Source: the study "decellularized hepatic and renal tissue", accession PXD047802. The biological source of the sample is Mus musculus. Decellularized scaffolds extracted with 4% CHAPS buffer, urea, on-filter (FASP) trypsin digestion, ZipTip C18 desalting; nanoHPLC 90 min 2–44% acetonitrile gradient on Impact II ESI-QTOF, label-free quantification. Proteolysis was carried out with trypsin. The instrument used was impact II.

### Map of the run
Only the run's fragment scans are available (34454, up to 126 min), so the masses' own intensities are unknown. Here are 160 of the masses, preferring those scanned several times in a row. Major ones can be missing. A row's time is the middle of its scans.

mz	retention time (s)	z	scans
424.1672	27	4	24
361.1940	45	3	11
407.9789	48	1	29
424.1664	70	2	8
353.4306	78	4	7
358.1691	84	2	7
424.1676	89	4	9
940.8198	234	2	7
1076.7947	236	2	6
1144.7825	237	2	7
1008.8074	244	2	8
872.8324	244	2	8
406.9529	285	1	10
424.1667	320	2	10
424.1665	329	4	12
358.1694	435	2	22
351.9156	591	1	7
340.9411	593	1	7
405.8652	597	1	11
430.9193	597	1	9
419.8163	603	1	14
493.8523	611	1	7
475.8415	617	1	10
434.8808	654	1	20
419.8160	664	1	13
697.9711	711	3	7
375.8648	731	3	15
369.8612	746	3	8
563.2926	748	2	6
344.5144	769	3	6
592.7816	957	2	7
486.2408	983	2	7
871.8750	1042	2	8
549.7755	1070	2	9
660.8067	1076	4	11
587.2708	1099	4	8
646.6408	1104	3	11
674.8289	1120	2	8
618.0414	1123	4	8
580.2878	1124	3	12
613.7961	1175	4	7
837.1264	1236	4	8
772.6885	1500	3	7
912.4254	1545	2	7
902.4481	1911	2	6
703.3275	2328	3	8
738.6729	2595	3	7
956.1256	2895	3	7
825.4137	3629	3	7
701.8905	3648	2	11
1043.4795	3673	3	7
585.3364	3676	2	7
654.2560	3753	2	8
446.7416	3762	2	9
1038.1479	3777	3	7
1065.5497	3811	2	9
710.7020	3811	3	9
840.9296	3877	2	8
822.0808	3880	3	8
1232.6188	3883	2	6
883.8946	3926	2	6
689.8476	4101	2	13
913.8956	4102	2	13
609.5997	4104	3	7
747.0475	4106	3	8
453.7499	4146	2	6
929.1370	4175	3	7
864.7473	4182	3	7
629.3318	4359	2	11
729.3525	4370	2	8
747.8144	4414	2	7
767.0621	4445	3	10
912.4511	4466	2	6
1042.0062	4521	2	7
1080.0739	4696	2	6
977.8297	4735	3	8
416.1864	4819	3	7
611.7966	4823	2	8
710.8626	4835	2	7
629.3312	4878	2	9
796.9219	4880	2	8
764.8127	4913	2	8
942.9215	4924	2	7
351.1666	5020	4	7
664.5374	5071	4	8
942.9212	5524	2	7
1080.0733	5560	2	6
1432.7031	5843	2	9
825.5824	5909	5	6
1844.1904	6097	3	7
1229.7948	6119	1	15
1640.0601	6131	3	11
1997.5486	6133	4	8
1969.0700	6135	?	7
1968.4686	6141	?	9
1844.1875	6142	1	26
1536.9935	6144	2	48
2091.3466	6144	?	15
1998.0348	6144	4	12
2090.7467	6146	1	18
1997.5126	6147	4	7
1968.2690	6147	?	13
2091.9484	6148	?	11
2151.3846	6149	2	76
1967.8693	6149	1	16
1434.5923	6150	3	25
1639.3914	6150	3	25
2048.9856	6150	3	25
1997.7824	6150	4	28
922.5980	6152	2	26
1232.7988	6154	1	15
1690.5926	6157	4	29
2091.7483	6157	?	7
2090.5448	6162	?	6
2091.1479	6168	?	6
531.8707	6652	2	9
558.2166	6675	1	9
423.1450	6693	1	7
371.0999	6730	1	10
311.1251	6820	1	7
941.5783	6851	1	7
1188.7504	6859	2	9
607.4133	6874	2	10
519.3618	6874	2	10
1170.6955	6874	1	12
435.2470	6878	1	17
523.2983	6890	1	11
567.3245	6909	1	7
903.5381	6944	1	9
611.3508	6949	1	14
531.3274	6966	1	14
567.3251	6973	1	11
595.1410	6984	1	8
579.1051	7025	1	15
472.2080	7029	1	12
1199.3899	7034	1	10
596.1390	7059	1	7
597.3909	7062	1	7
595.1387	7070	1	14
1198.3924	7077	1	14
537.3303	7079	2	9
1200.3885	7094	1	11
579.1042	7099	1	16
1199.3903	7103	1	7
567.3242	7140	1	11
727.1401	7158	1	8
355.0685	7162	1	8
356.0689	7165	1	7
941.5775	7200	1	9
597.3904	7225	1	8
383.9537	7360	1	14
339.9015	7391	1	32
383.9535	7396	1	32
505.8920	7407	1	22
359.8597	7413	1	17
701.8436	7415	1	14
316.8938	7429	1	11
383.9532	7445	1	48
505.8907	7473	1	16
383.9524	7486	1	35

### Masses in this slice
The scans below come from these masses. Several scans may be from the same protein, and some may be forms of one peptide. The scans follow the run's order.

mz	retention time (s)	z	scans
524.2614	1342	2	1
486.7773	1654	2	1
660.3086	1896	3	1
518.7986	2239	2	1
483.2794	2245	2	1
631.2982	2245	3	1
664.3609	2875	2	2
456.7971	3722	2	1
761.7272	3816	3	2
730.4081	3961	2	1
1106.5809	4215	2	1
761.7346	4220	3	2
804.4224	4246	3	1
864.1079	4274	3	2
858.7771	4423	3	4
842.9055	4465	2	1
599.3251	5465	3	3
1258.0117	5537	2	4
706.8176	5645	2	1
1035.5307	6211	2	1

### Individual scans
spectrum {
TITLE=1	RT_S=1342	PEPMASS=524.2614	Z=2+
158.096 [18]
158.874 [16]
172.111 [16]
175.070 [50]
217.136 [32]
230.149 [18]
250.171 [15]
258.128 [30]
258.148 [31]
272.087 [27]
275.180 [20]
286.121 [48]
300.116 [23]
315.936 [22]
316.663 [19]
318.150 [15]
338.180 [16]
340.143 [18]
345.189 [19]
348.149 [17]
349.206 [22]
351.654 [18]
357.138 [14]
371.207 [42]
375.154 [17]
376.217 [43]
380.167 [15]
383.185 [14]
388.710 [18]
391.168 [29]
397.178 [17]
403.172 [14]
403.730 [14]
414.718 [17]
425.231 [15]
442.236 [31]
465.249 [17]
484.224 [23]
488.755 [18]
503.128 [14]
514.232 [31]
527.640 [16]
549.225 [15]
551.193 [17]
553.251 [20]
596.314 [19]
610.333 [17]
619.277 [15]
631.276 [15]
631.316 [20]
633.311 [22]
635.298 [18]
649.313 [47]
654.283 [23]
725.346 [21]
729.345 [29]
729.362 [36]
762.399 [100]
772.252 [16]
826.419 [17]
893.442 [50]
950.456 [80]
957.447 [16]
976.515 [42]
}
Marked peaks:
y3 +TQK 376.217
y6 +DSA 649.313
y7 +I 762.399
y8 +M 893.442
y9 +G 950.456
b3 +PGM 286.121
b5 +ID 514.232
y2-NH3 258.148
b7-H2O 654.283
a3 258.128
Best hit: PGMIDSATQK
Confidence: secure
Protein: Fibrinogen gamma chain (Fgg, Q8VCM7)

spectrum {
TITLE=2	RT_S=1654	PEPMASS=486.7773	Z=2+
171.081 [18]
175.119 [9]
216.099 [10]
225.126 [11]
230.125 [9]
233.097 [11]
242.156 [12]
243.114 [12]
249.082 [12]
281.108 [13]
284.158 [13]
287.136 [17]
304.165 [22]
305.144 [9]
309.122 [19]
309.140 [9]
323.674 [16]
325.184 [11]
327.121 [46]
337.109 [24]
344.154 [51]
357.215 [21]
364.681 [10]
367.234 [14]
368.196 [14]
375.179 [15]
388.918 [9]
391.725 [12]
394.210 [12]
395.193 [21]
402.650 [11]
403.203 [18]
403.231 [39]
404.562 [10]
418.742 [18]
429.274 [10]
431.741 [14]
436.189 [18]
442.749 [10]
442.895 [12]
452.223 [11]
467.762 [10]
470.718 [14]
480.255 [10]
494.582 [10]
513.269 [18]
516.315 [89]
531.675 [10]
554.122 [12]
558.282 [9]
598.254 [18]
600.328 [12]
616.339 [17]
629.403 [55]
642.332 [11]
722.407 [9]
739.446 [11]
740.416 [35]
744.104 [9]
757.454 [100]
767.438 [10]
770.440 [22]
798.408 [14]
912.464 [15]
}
Marked peaks:
y1 +R 175.119
y2 +E 304.165
y3 +V 403.231
y4 +L 516.315
y5 +I 629.403
y6 +Q 757.454
b2 +TN 216.099
b3 +Q 344.154
y2-NH3 287.136
y6-H2O 739.446
y6-NH3 740.416
Best hit: TNQILVER
Confidence: secure
Protein: Carbamoyl-phosphate synthase [ammonia], mitochondrial (Cps1, Q8C196)

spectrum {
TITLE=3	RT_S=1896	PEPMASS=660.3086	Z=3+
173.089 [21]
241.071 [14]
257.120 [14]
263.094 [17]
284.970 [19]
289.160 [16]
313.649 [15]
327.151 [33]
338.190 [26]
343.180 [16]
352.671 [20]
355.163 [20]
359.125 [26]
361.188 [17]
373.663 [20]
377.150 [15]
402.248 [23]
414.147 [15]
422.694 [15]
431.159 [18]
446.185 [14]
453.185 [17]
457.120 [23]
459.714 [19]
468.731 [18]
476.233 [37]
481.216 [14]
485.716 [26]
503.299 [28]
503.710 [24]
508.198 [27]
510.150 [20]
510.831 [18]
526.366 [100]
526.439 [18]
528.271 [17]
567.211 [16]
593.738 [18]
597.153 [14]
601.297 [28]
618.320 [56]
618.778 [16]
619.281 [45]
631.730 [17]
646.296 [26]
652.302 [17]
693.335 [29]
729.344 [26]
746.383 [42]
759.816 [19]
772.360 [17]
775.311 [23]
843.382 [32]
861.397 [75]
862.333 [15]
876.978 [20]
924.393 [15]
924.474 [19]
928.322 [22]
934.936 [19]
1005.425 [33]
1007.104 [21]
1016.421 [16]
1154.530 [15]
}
Marked peaks:
y2 +NR 289.160
y3 +I 402.248
y4 +T 503.299
y5 +D 618.320
y6 +Q 746.383
y7 +D 861.397
b4 476.233
b9 1005.425
y5-NH3 601.297
y6-NH3 729.344
y7-H2O 843.382
y7-NH3++ 422.694
Best hit: ATM(+15.99)RPDSTEIDQDTINR
Confidence: favoured
Alternatives: ATMRP(+15.99)DSTEIDQDTINR (outside chance)
Protein: Collagen alpha-2(VI) chain (Col6a2, Q02788)

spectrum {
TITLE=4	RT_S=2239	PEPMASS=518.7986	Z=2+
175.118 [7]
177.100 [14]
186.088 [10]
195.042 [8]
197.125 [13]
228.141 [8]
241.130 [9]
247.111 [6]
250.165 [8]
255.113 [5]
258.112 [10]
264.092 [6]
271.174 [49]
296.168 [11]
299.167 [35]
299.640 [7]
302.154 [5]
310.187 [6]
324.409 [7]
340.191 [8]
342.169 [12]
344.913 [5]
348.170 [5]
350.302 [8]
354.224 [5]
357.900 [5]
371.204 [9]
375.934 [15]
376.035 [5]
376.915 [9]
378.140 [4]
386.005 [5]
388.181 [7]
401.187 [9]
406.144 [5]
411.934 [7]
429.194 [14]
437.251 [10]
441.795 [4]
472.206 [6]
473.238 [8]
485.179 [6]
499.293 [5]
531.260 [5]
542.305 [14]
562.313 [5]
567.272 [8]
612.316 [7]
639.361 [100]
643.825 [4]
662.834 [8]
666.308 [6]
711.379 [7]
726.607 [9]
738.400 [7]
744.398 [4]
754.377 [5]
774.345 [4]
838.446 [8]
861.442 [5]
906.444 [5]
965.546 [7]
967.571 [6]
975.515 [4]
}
Marked peaks:
y1 +R 175.118
y6 542.305
y7 +P 639.361
y11 965.546
b3 +AGG 186.088
b4 +L 299.167
a4 271.174
Best hit: AGGLVPGGPGVR
Confidence: secure
Protein: Elastin (Eln, P54320)

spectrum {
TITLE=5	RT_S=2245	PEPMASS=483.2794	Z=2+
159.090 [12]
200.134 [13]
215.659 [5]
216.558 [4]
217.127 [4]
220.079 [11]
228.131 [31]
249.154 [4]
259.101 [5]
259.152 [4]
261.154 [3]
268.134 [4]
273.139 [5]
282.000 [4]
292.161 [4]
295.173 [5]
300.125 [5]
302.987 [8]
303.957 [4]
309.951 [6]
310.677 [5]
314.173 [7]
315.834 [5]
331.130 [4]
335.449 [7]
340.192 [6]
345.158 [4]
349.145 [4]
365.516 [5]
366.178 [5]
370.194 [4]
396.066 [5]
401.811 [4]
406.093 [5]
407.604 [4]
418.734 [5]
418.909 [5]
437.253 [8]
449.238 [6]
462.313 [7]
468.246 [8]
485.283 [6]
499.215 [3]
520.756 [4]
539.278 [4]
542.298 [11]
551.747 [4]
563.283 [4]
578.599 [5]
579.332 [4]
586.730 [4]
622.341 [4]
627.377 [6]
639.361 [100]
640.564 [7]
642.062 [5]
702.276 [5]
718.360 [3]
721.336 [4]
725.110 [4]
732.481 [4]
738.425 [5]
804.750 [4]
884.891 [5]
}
Relative to scan 4, the neutral mass is about 71.04 Da lighter. Shared peaks include scan 4's y6 and y7. Moved by the same mass: scan 4's b4 to 228.131 (b3 here).
Marked peaks:
y5 485.283
y6 +G 542.298
y7 +P 639.361
y8 +V 738.425
b3 +GGL 228.131
y7-NH3 622.341
int. PGGPG 366.178
Best hit: GGLVPGGPGVR
Confidence: favoured
Protein: Elastin (Eln, P54320), if the peptide is right

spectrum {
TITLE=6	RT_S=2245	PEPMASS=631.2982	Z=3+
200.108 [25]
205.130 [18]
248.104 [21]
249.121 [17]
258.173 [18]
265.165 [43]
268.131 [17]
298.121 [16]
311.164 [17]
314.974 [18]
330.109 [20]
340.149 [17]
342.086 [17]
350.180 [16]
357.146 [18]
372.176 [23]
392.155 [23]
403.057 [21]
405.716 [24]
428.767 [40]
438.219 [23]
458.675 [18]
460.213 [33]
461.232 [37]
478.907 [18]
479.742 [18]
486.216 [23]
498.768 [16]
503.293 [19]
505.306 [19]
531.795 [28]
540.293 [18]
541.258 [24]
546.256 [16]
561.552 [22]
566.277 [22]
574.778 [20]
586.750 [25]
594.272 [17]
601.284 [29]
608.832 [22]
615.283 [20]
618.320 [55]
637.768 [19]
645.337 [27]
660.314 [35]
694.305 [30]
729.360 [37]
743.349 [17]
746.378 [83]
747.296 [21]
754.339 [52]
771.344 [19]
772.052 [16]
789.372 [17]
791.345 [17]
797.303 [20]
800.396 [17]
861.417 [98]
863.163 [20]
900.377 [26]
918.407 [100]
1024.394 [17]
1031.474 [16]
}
Marked peaks:
y4 503.293
y5 +D 618.320
y6 +Q 746.378
y7 +D 861.417
b5 601.284
b8 +STE 918.407
b9 +I 1031.474
y6-NH3 729.360
y10-NH3++ 594.272
y13-H2O++ 743.349
b3-NH3 372.176
b7-H2O 771.344
b8-H2O 900.377
int. EIDQ 486.216
Best hit: TMRPDSTEIDQDTINR
Confidence: probable
Protein: Collagen alpha-2(VI) chain (Col6a2, Q02788)

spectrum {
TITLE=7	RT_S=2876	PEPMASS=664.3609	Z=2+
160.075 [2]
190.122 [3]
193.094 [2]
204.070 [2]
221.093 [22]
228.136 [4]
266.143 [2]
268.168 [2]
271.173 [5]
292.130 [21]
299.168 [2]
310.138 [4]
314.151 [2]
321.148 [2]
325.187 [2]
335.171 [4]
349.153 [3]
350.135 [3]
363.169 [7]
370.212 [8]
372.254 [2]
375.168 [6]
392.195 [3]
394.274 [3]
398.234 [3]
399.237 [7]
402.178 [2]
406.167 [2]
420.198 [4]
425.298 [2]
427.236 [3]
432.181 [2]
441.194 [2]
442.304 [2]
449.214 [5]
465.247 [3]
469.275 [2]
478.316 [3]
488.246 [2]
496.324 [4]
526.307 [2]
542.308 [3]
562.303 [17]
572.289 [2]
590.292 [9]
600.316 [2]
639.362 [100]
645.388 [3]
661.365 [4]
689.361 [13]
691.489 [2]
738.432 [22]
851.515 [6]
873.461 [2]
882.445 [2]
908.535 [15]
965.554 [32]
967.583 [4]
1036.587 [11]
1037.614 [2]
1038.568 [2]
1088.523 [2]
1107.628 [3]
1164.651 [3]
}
Against scan 4, this peptide measures about 291.12 Da heavier. Recurring here: scan 4's y6, y7 and y11. Shifted by that mass: that scan's b4 to 590.292 (b7 here).
Marked peaks:
y6 542.308
y7 +P 639.362
y8 +V 738.432
y9 +L 851.515
y10 +G 908.535
y11 +G 965.554
y12 +A 1036.587
y13 +A 1107.628
y14 +G 1164.651
b2 +YG 221.093
b3 +A 292.130
b4 +A 363.169
b7 +GGL 590.292
b8 +V 689.361
b5-H2O 402.178
b7-H2O 572.289
b11-H2O 882.445
a2 193.094
a4 335.171
a7 562.303
a8 661.365
int. GGL 228.136
int. PGGPGV 465.247
Best hit: YGAAGGLVPGGPGVR
Confidence: secure
Protein: Elastin (Eln, P54320)

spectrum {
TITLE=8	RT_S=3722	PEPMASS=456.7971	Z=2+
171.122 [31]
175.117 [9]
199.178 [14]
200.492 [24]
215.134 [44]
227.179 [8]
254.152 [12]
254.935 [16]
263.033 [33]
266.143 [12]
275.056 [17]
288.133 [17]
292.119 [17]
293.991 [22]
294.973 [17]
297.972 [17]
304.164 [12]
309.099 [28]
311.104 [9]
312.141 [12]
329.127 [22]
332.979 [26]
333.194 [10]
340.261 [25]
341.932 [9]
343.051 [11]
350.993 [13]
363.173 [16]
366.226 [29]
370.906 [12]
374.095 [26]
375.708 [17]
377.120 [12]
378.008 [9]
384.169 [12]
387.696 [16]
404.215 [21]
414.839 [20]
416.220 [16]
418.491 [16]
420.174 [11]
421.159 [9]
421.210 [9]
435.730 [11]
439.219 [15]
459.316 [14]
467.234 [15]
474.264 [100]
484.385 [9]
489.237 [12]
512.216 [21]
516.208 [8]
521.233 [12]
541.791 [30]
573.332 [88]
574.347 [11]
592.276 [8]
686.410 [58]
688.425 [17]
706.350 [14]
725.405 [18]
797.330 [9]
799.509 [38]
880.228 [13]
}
Marked peaks:
y1 +R 175.117
y2 +E 304.164
y4 +GL 474.264
y5 +V 573.332
y6 +L 686.410
y7 +I 799.509
b2 +LI 227.179
b3 +L 340.261
a2 199.178
Best hit: LILVGLER
Confidence: secure
Protein: Collagen alpha-3(VI) chain (Col6a3, E9PWQ3)

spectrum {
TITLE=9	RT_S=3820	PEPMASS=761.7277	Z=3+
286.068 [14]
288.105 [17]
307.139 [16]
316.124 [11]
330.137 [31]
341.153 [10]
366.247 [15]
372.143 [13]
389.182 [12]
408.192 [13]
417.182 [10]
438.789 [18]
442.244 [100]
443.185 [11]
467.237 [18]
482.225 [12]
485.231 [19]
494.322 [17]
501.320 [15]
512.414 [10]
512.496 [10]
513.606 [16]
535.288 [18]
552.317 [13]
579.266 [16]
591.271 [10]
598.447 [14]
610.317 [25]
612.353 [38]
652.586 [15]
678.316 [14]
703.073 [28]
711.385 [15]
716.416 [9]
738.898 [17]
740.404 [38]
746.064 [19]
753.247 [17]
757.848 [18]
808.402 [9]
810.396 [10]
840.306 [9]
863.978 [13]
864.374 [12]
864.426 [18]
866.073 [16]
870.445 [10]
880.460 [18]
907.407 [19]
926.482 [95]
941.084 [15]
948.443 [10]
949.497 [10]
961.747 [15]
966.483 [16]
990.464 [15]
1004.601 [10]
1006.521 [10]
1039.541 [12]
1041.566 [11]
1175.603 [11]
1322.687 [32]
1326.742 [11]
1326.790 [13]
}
Marked peaks:
y4 442.244
y6 +GI 612.353
y7 +Q 740.404
y9 +GE 926.482
y10 +I 1039.541
y13 +P(+15.99)GL 1322.687
y15++ +GP 738.898
b4 330.137
b10 864.426
y18-NH3++ 863.978
b7-H2O 579.266
int. PP(+15.99)GPIG 535.288
Best hit: GSQGPP(+15.99)GPIGPP(+15.99)GLIGEQGIP(+15.99)GPR
Confidence: outside chance
Protein: Collagen alpha-3(VI) chain (Col6a3, E9PWQ3), if the peptide is right

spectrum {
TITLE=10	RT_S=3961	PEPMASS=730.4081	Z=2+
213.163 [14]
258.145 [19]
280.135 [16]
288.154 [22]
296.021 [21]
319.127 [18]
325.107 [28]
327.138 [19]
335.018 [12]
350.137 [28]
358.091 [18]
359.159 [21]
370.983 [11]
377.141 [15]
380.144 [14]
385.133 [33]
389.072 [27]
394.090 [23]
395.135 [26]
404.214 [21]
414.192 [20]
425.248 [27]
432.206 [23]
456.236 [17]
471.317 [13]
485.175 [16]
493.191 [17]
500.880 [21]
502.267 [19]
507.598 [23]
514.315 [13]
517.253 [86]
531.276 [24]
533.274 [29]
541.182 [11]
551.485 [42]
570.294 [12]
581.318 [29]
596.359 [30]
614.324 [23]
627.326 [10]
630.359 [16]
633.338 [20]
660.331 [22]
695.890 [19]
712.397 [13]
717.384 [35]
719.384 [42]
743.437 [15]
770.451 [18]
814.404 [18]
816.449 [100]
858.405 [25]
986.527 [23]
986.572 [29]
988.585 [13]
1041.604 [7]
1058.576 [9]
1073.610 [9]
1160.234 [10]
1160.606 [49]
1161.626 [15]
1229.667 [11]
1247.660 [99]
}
Marked peaks:
y6 630.359
y7 +S 717.384
y8 +V 816.449
y10 +GI 986.572
y11 +S 1073.610
y12 +S 1160.606
y13 +S 1247.660
b2 +VI 213.163
b6 531.276
b8 +IV 743.437
y13-H2O 1229.667
int. SGI 258.145
int. ISS 288.154
int. SSSG 319.127
Best hit: VISSSGIVSLGIGDR
Confidence: secure
Protein: Collagen alpha-3(VI) chain (Col6a3, E9PWQ3)

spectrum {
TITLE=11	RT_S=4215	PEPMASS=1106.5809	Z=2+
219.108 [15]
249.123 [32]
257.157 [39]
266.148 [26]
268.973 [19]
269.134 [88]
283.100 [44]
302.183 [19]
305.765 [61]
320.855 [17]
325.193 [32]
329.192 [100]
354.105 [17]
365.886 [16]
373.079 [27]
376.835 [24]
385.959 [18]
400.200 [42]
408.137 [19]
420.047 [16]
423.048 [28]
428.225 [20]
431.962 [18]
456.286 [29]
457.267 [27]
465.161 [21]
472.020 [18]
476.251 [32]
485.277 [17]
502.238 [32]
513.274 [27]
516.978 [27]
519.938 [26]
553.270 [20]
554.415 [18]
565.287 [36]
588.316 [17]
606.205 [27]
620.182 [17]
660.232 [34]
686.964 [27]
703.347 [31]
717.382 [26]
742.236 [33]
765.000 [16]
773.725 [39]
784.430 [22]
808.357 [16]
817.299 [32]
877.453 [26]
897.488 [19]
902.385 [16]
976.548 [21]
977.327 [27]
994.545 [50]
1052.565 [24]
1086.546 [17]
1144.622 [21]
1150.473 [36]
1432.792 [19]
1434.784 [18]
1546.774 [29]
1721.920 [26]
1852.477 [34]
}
Marked peaks:
y3 +PGR 329.192
y5 +GV 485.277
y11 897.488
y12 +P 994.545
b8 553.270
b12 877.453
Best hit: GGLGGPGGLGGPGGLGGPGGLGGAGVPGR
Confidence: favoured
Protein: Elastin (Eln, P54320), if the peptide is right

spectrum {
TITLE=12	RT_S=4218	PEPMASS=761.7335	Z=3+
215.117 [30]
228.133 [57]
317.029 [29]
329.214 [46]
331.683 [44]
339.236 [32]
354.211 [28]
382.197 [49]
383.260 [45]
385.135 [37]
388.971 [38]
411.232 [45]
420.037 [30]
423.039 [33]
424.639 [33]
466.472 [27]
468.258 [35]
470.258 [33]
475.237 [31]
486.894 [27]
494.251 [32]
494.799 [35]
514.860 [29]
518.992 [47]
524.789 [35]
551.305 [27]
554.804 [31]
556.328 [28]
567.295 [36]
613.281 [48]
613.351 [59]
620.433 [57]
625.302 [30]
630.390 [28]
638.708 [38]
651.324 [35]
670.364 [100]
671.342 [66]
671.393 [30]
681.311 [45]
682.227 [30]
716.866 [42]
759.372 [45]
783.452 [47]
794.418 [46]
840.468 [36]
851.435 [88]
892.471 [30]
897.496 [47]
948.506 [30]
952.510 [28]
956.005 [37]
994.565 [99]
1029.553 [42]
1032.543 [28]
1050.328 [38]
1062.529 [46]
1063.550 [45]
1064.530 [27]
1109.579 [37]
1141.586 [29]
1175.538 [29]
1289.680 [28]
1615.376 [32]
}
Marked peaks:
y6 556.328
y7 +G 613.351
y8 +G 670.364
y9 +L 783.452
y10 +G 840.468
y11 +G 897.496
y12 +P 994.565
y14++ +GG 554.804
b8 567.295
b11 +GLG 794.418
b12 +G 851.435
b13 +P 948.506
b15 +GG 1062.529
b18 +LGG 1289.680
y2-NH3 215.117
y4-NH3 411.232
y5-NH3 468.258
y25-NH3++ 956.005
Best hit: AGGLGGPGGLGGPGGLGGPGGLGGAGVPGR
Confidence: probable
Protein: Elastin (Eln, P54320)

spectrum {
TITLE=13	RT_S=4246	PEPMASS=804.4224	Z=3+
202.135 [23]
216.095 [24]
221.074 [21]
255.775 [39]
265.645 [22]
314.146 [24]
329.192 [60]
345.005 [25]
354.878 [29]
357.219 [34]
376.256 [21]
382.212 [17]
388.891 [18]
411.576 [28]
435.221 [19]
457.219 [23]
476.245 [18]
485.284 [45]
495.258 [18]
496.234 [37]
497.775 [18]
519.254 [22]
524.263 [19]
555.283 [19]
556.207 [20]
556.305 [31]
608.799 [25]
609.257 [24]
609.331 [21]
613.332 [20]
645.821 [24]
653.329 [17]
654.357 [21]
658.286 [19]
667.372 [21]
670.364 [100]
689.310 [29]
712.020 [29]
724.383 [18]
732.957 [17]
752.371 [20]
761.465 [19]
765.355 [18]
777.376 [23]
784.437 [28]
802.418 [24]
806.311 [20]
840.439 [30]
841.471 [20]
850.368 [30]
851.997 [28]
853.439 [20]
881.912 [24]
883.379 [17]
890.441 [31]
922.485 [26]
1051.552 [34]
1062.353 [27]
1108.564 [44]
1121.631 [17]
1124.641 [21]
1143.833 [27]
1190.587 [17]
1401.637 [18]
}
Against scan 12, this peptide measures about 128.07 Da heavier. Recurring here: that scan's y8. Moved by the same mass: scan 12's b11 to 922.485 (b13 here), b15 to 1190.587 (b17 here).
Marked peaks:
y3 +PGR 329.192
y5 +GV 485.284
y7 +GA 613.332
y8 +G 670.364
y12++ 497.775
y13 +G 1051.552
y14 +G 1108.564
b5 314.146
b11 752.371
b13 +LG 922.485
b17 1190.587
y8-NH3 653.329
Best hit: GAAGGLGGPGGLGGPGGLGGPGGLGGAGVPGR
Confidence: probable
Protein: Elastin (Eln, P54320)

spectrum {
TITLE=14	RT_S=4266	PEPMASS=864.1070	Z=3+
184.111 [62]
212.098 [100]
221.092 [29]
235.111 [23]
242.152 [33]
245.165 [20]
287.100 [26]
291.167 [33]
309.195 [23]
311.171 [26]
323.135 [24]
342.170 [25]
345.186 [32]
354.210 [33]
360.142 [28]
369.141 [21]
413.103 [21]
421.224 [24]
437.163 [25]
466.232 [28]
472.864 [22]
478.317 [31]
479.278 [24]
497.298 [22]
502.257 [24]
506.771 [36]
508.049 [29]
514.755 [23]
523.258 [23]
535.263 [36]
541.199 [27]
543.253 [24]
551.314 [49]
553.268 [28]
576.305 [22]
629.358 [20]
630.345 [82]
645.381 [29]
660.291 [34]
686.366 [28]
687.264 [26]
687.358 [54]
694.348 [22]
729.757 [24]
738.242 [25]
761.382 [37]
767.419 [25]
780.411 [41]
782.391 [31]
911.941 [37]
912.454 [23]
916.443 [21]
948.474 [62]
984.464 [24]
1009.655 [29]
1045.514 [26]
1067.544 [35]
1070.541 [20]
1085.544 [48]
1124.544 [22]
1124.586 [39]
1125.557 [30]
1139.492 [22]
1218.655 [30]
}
Marked peaks:
y3 +P(+15.99)GR 345.186
y8 686.366
y13 1067.544
y14 +G 1124.586
b2 +YG 221.092
b14 1085.544
b15-H2O 1124.544
b15-H2O isotope 1125.557
Best hit: YGAAGGLGGPGGLGGPGGLGGPGGLGGAGVP(+15.99)GR
Confidence: outside chance
Protein: Elastin (Eln, P54320), if the peptide is right

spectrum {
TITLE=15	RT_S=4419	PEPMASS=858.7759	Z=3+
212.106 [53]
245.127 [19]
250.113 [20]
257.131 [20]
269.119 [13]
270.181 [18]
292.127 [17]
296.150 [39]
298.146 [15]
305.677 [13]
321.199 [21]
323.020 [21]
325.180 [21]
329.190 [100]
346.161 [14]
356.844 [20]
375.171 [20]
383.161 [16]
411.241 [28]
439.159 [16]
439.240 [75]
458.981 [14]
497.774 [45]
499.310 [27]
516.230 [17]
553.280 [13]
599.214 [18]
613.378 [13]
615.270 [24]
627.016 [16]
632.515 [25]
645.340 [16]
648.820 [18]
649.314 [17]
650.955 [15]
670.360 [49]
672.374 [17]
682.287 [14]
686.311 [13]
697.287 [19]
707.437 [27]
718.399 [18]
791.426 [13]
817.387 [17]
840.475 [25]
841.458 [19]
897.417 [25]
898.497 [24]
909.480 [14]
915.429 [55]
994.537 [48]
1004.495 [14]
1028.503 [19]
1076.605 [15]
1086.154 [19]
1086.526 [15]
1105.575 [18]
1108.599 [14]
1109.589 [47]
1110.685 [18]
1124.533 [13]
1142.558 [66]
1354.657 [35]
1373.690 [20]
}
Relative to scan 13, the neutral mass is about 163.06 Da heavier. Shared peaks include that scan's y3, y8 and y12++. Moved by the same mass: scan 13's b11 to 915.429 (b12 here).
Marked peaks:
y3 +PGR 329.190
y8 670.360
y10 +GL 840.475
y12 +PG 994.537
y12++ 497.774
y14 +GG 1108.599
b3 +YGA 292.127
b12 915.429
b13 +L 1028.503
b15 +GG 1142.558
y4-NH3 411.241
b12-H2O 897.417
b15-H2O 1124.533
Best hit: YGAAGGLGGPGGLGGPGGLGGPGGLGGAGVPGR
Confidence: probable
Protein: Elastin (Eln, P54320)

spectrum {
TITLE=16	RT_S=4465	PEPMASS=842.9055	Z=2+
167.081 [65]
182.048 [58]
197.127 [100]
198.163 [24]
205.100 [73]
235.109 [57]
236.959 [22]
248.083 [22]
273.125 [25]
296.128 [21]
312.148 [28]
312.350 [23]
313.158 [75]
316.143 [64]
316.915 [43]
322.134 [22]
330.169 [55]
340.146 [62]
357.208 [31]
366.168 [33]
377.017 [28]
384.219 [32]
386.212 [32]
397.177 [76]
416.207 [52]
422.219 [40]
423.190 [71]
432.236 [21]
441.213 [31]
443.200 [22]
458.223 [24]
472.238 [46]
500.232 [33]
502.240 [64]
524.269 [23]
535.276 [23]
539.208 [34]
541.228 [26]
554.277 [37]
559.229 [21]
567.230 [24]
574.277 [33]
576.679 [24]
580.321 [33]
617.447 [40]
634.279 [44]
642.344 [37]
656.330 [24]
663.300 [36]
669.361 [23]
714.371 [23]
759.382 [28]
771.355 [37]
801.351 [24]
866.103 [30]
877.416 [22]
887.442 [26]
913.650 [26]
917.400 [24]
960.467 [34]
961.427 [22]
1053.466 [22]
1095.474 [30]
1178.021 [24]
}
Marked peaks:
y2 +NY 296.128
y3 +T 397.177
b4 458.223
b6 +LA 642.344
y6-NH3 663.300
b3-NH3 340.146
b5-NH3 554.277
Best hit: QIDTLAAEYPSVTNY
Confidence: uncertain
Protein: Carbamoyl-phosphate synthase [ammonia], mitochondrial (Cps1, Q8C196), if the peptide is right

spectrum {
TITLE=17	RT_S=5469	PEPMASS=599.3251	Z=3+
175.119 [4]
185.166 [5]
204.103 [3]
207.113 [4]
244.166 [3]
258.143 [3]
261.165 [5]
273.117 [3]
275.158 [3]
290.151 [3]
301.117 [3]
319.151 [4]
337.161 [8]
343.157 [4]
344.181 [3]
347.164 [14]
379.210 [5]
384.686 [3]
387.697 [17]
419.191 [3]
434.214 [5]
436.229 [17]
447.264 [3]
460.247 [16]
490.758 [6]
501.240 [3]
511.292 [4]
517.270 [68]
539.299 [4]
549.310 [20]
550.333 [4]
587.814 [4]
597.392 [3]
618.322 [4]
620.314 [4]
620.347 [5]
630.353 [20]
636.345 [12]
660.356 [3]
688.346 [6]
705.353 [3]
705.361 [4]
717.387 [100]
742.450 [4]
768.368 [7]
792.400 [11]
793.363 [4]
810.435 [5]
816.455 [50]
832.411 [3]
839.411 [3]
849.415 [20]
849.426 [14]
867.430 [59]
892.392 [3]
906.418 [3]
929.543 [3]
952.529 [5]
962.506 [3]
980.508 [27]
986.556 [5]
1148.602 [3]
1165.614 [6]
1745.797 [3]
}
Against scan 10, the neutral mass is about 336.15 Da heavier. The peaks in common include scan 10's y6, y7, y8 and y10. Shifted by that mass: that scan's b2 to 549.310 (b5 here), b6 to 867.430 (b9 here).
Marked peaks:
y1 +R 175.119
y3 +GD 347.164
y4 +I 460.247
y5 +G 517.270
y6 +L 630.353
y7 +S 717.387
y8 +V 816.455
y9 +I 929.543
y10 +G 986.556
b3 +HAQ 337.161
b4 +V 436.229
b5 +I 549.310
b5++ 275.158
b6 +S 636.345
b9 +SSG 867.430
b9++ 434.214
b10 +I 980.508
b10++ 490.758
y2-NH3 273.117
b3-H2O 319.151
b6-H2O 618.322
b7-H2O 705.361
b8-H2O 792.400
b9-H2O 849.426
b10-H2O 962.506
b12-H2O 1148.602
b14-NH3++ 660.356
int. SGI 258.143
int. GIGD 343.157
Best hit: HAQVISSSGIVSLGIGDR
Confidence: secure
Protein: Collagen alpha-3(VI) chain (Col6a3, E9PWQ3)

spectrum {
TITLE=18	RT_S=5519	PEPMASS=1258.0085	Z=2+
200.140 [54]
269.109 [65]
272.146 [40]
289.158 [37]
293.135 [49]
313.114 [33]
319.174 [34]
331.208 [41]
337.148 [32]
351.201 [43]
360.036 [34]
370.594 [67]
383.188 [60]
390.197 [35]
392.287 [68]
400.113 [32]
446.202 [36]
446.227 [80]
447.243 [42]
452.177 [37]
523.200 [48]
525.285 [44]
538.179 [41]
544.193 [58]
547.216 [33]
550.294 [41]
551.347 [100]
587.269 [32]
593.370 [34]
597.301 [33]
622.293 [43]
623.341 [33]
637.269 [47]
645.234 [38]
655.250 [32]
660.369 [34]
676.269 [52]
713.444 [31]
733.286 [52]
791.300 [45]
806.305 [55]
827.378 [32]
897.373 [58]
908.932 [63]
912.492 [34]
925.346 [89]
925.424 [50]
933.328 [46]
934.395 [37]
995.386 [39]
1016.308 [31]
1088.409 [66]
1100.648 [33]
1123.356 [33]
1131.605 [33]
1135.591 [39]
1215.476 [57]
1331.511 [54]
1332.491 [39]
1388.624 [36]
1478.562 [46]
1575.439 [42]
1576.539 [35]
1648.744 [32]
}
Marked peaks:
y4 446.227
y6 +DD 676.269
y7 +G 733.286
y9 +DF 995.386
y11 +GY 1215.476
Best hit: AYFIGGDAGDAFDGYDFGDDPSDK
Confidence: uncertain
Protein: Fibrinogen gamma chain (Fgg, Q8VCM7), if the peptide is right

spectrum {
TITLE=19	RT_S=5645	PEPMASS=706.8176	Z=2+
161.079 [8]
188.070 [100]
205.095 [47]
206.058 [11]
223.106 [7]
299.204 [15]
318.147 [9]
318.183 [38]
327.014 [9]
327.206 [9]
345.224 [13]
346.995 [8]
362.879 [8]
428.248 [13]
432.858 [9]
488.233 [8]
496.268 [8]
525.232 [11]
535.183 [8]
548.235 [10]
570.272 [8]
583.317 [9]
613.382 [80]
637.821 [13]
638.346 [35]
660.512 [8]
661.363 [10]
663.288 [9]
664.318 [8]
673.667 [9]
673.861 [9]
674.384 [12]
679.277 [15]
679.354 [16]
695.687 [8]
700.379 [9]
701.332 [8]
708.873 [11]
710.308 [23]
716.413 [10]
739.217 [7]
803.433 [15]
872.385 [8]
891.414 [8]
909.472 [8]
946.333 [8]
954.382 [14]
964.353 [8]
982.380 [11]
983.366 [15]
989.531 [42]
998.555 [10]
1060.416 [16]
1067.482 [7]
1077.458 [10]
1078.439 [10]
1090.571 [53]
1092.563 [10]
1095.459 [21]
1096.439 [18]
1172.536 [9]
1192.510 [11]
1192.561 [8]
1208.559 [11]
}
Marked peaks:
y1 +W 205.095
y2 +I 318.183
b6 548.235
b10 982.380
b11 +I 1095.459
b12 +I 1208.559
b10-H2O 964.353
b11-H2O 1077.458
b11-NH3 1078.439
a10 954.382
Best hit: SSTTNGFDDGIIW
Confidence: favoured
Protein: Fibrinogen gamma chain (Fgg, Q8VCM7), if the peptide is right

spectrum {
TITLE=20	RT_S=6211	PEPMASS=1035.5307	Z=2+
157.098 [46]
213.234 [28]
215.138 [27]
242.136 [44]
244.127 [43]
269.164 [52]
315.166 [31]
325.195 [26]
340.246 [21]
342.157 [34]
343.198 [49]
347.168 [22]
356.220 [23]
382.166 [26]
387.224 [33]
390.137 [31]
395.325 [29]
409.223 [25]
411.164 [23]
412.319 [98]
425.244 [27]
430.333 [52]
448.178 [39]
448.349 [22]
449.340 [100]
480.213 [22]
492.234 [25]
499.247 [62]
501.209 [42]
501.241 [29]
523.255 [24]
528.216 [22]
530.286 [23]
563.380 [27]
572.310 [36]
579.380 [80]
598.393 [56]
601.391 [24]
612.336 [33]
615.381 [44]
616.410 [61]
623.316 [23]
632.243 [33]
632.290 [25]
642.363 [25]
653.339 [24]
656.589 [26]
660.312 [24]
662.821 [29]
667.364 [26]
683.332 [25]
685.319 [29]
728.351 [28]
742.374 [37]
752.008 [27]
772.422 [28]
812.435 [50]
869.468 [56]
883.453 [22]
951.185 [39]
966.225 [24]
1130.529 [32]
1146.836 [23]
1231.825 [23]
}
Marked peaks:
y2 +LH 269.164
y4 +ET 499.247
y5 +L 612.336
y7 +TV 812.435
b2 +VG 157.098
b3 +S 244.127
b4 +V 343.198
Best hit: VGSVQELSELSETVLETLH
Confidence: uncertain
Protein: Collagen alpha-3(VI) chain (Col6a3, E9PWQ3), if the peptide is right

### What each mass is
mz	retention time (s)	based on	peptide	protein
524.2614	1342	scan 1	PGMIDSATQK	Fgg
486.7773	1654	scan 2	TNQILVER	Cps1
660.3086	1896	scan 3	ATM(+15.99)RPDSTEIDQDTINR (site uncertain)	Col6a2
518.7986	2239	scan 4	AGGLVPGGPGVR	Eln
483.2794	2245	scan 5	GGLVPGGPGVR (uncertain)	Eln, if the peptide is right
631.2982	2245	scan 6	TMRPDSTEIDQDTINR	Col6a2
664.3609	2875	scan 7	YGAAGGLVPGGPGVR	Eln
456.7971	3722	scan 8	LILVGLER	Col6a3
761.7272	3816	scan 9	GSQGPP(+15.99)GPIGPP(+15.99)GLIGEQGIP(+15.99)GPR (only a guess)	Col6a3, if the peptide is right
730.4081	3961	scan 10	VISSSGIVSLGIGDR	Col6a3
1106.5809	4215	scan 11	GGLGGPGGLGGPGGLGGPGGLGGAGVPGR (uncertain)	Eln, if the peptide is right
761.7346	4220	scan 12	AGGLGGPGGLGGPGGLGGPGGLGGAGVPGR	Eln
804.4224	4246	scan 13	GAAGGLGGPGGLGGPGGLGGPGGLGGAGVPGR	Eln
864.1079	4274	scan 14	YGAAGGLGGPGGLGGPGGLGGPGGLGGAGVP(+15.99)GR (only a guess)	Eln, if the peptide is right
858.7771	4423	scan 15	YGAAGGLGGPGGLGGPGGLGGPGGLGGAGVPGR	Eln
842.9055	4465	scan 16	QIDTLAAEYPSVTNY (only a guess)	Cps1, if the peptide is right
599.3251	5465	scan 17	HAQVISSSGIVSLGIGDR	Col6a3
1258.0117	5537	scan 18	AYFIGGDAGDAFDGYDFGDDPSDK (uncertain)	Fgg, if the peptide is right
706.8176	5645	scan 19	SSTTNGFDDGIIW (uncertain)	Fgg, if the peptide is right
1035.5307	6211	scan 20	VGSVQELSELSETVLETLH (only a guess)	Col6a3, if the peptide is right

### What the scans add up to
- Scans 3 and 6: 2 peptides of Collagen alpha-2(VI) chain (Col6a2, Q02788). These scans cover residues 232-248 of its 1034 residues.
- Scans 4, 7, 12, 13 and 15: 5 peptides of Elastin (Eln, P54320). These scans cover residues 372-386 and 672-704 of its 860 residues. Scans 5, 11 and 14 may belong here too.
- Scans 8, 10 and 17: 3 peptides of Collagen alpha-3(VI) chain (Col6a3, E9PWQ3). These scans cover residues 1556-1573 and 1974-1981 of its 3284 residues. Scans 9 and 20 may belong here too.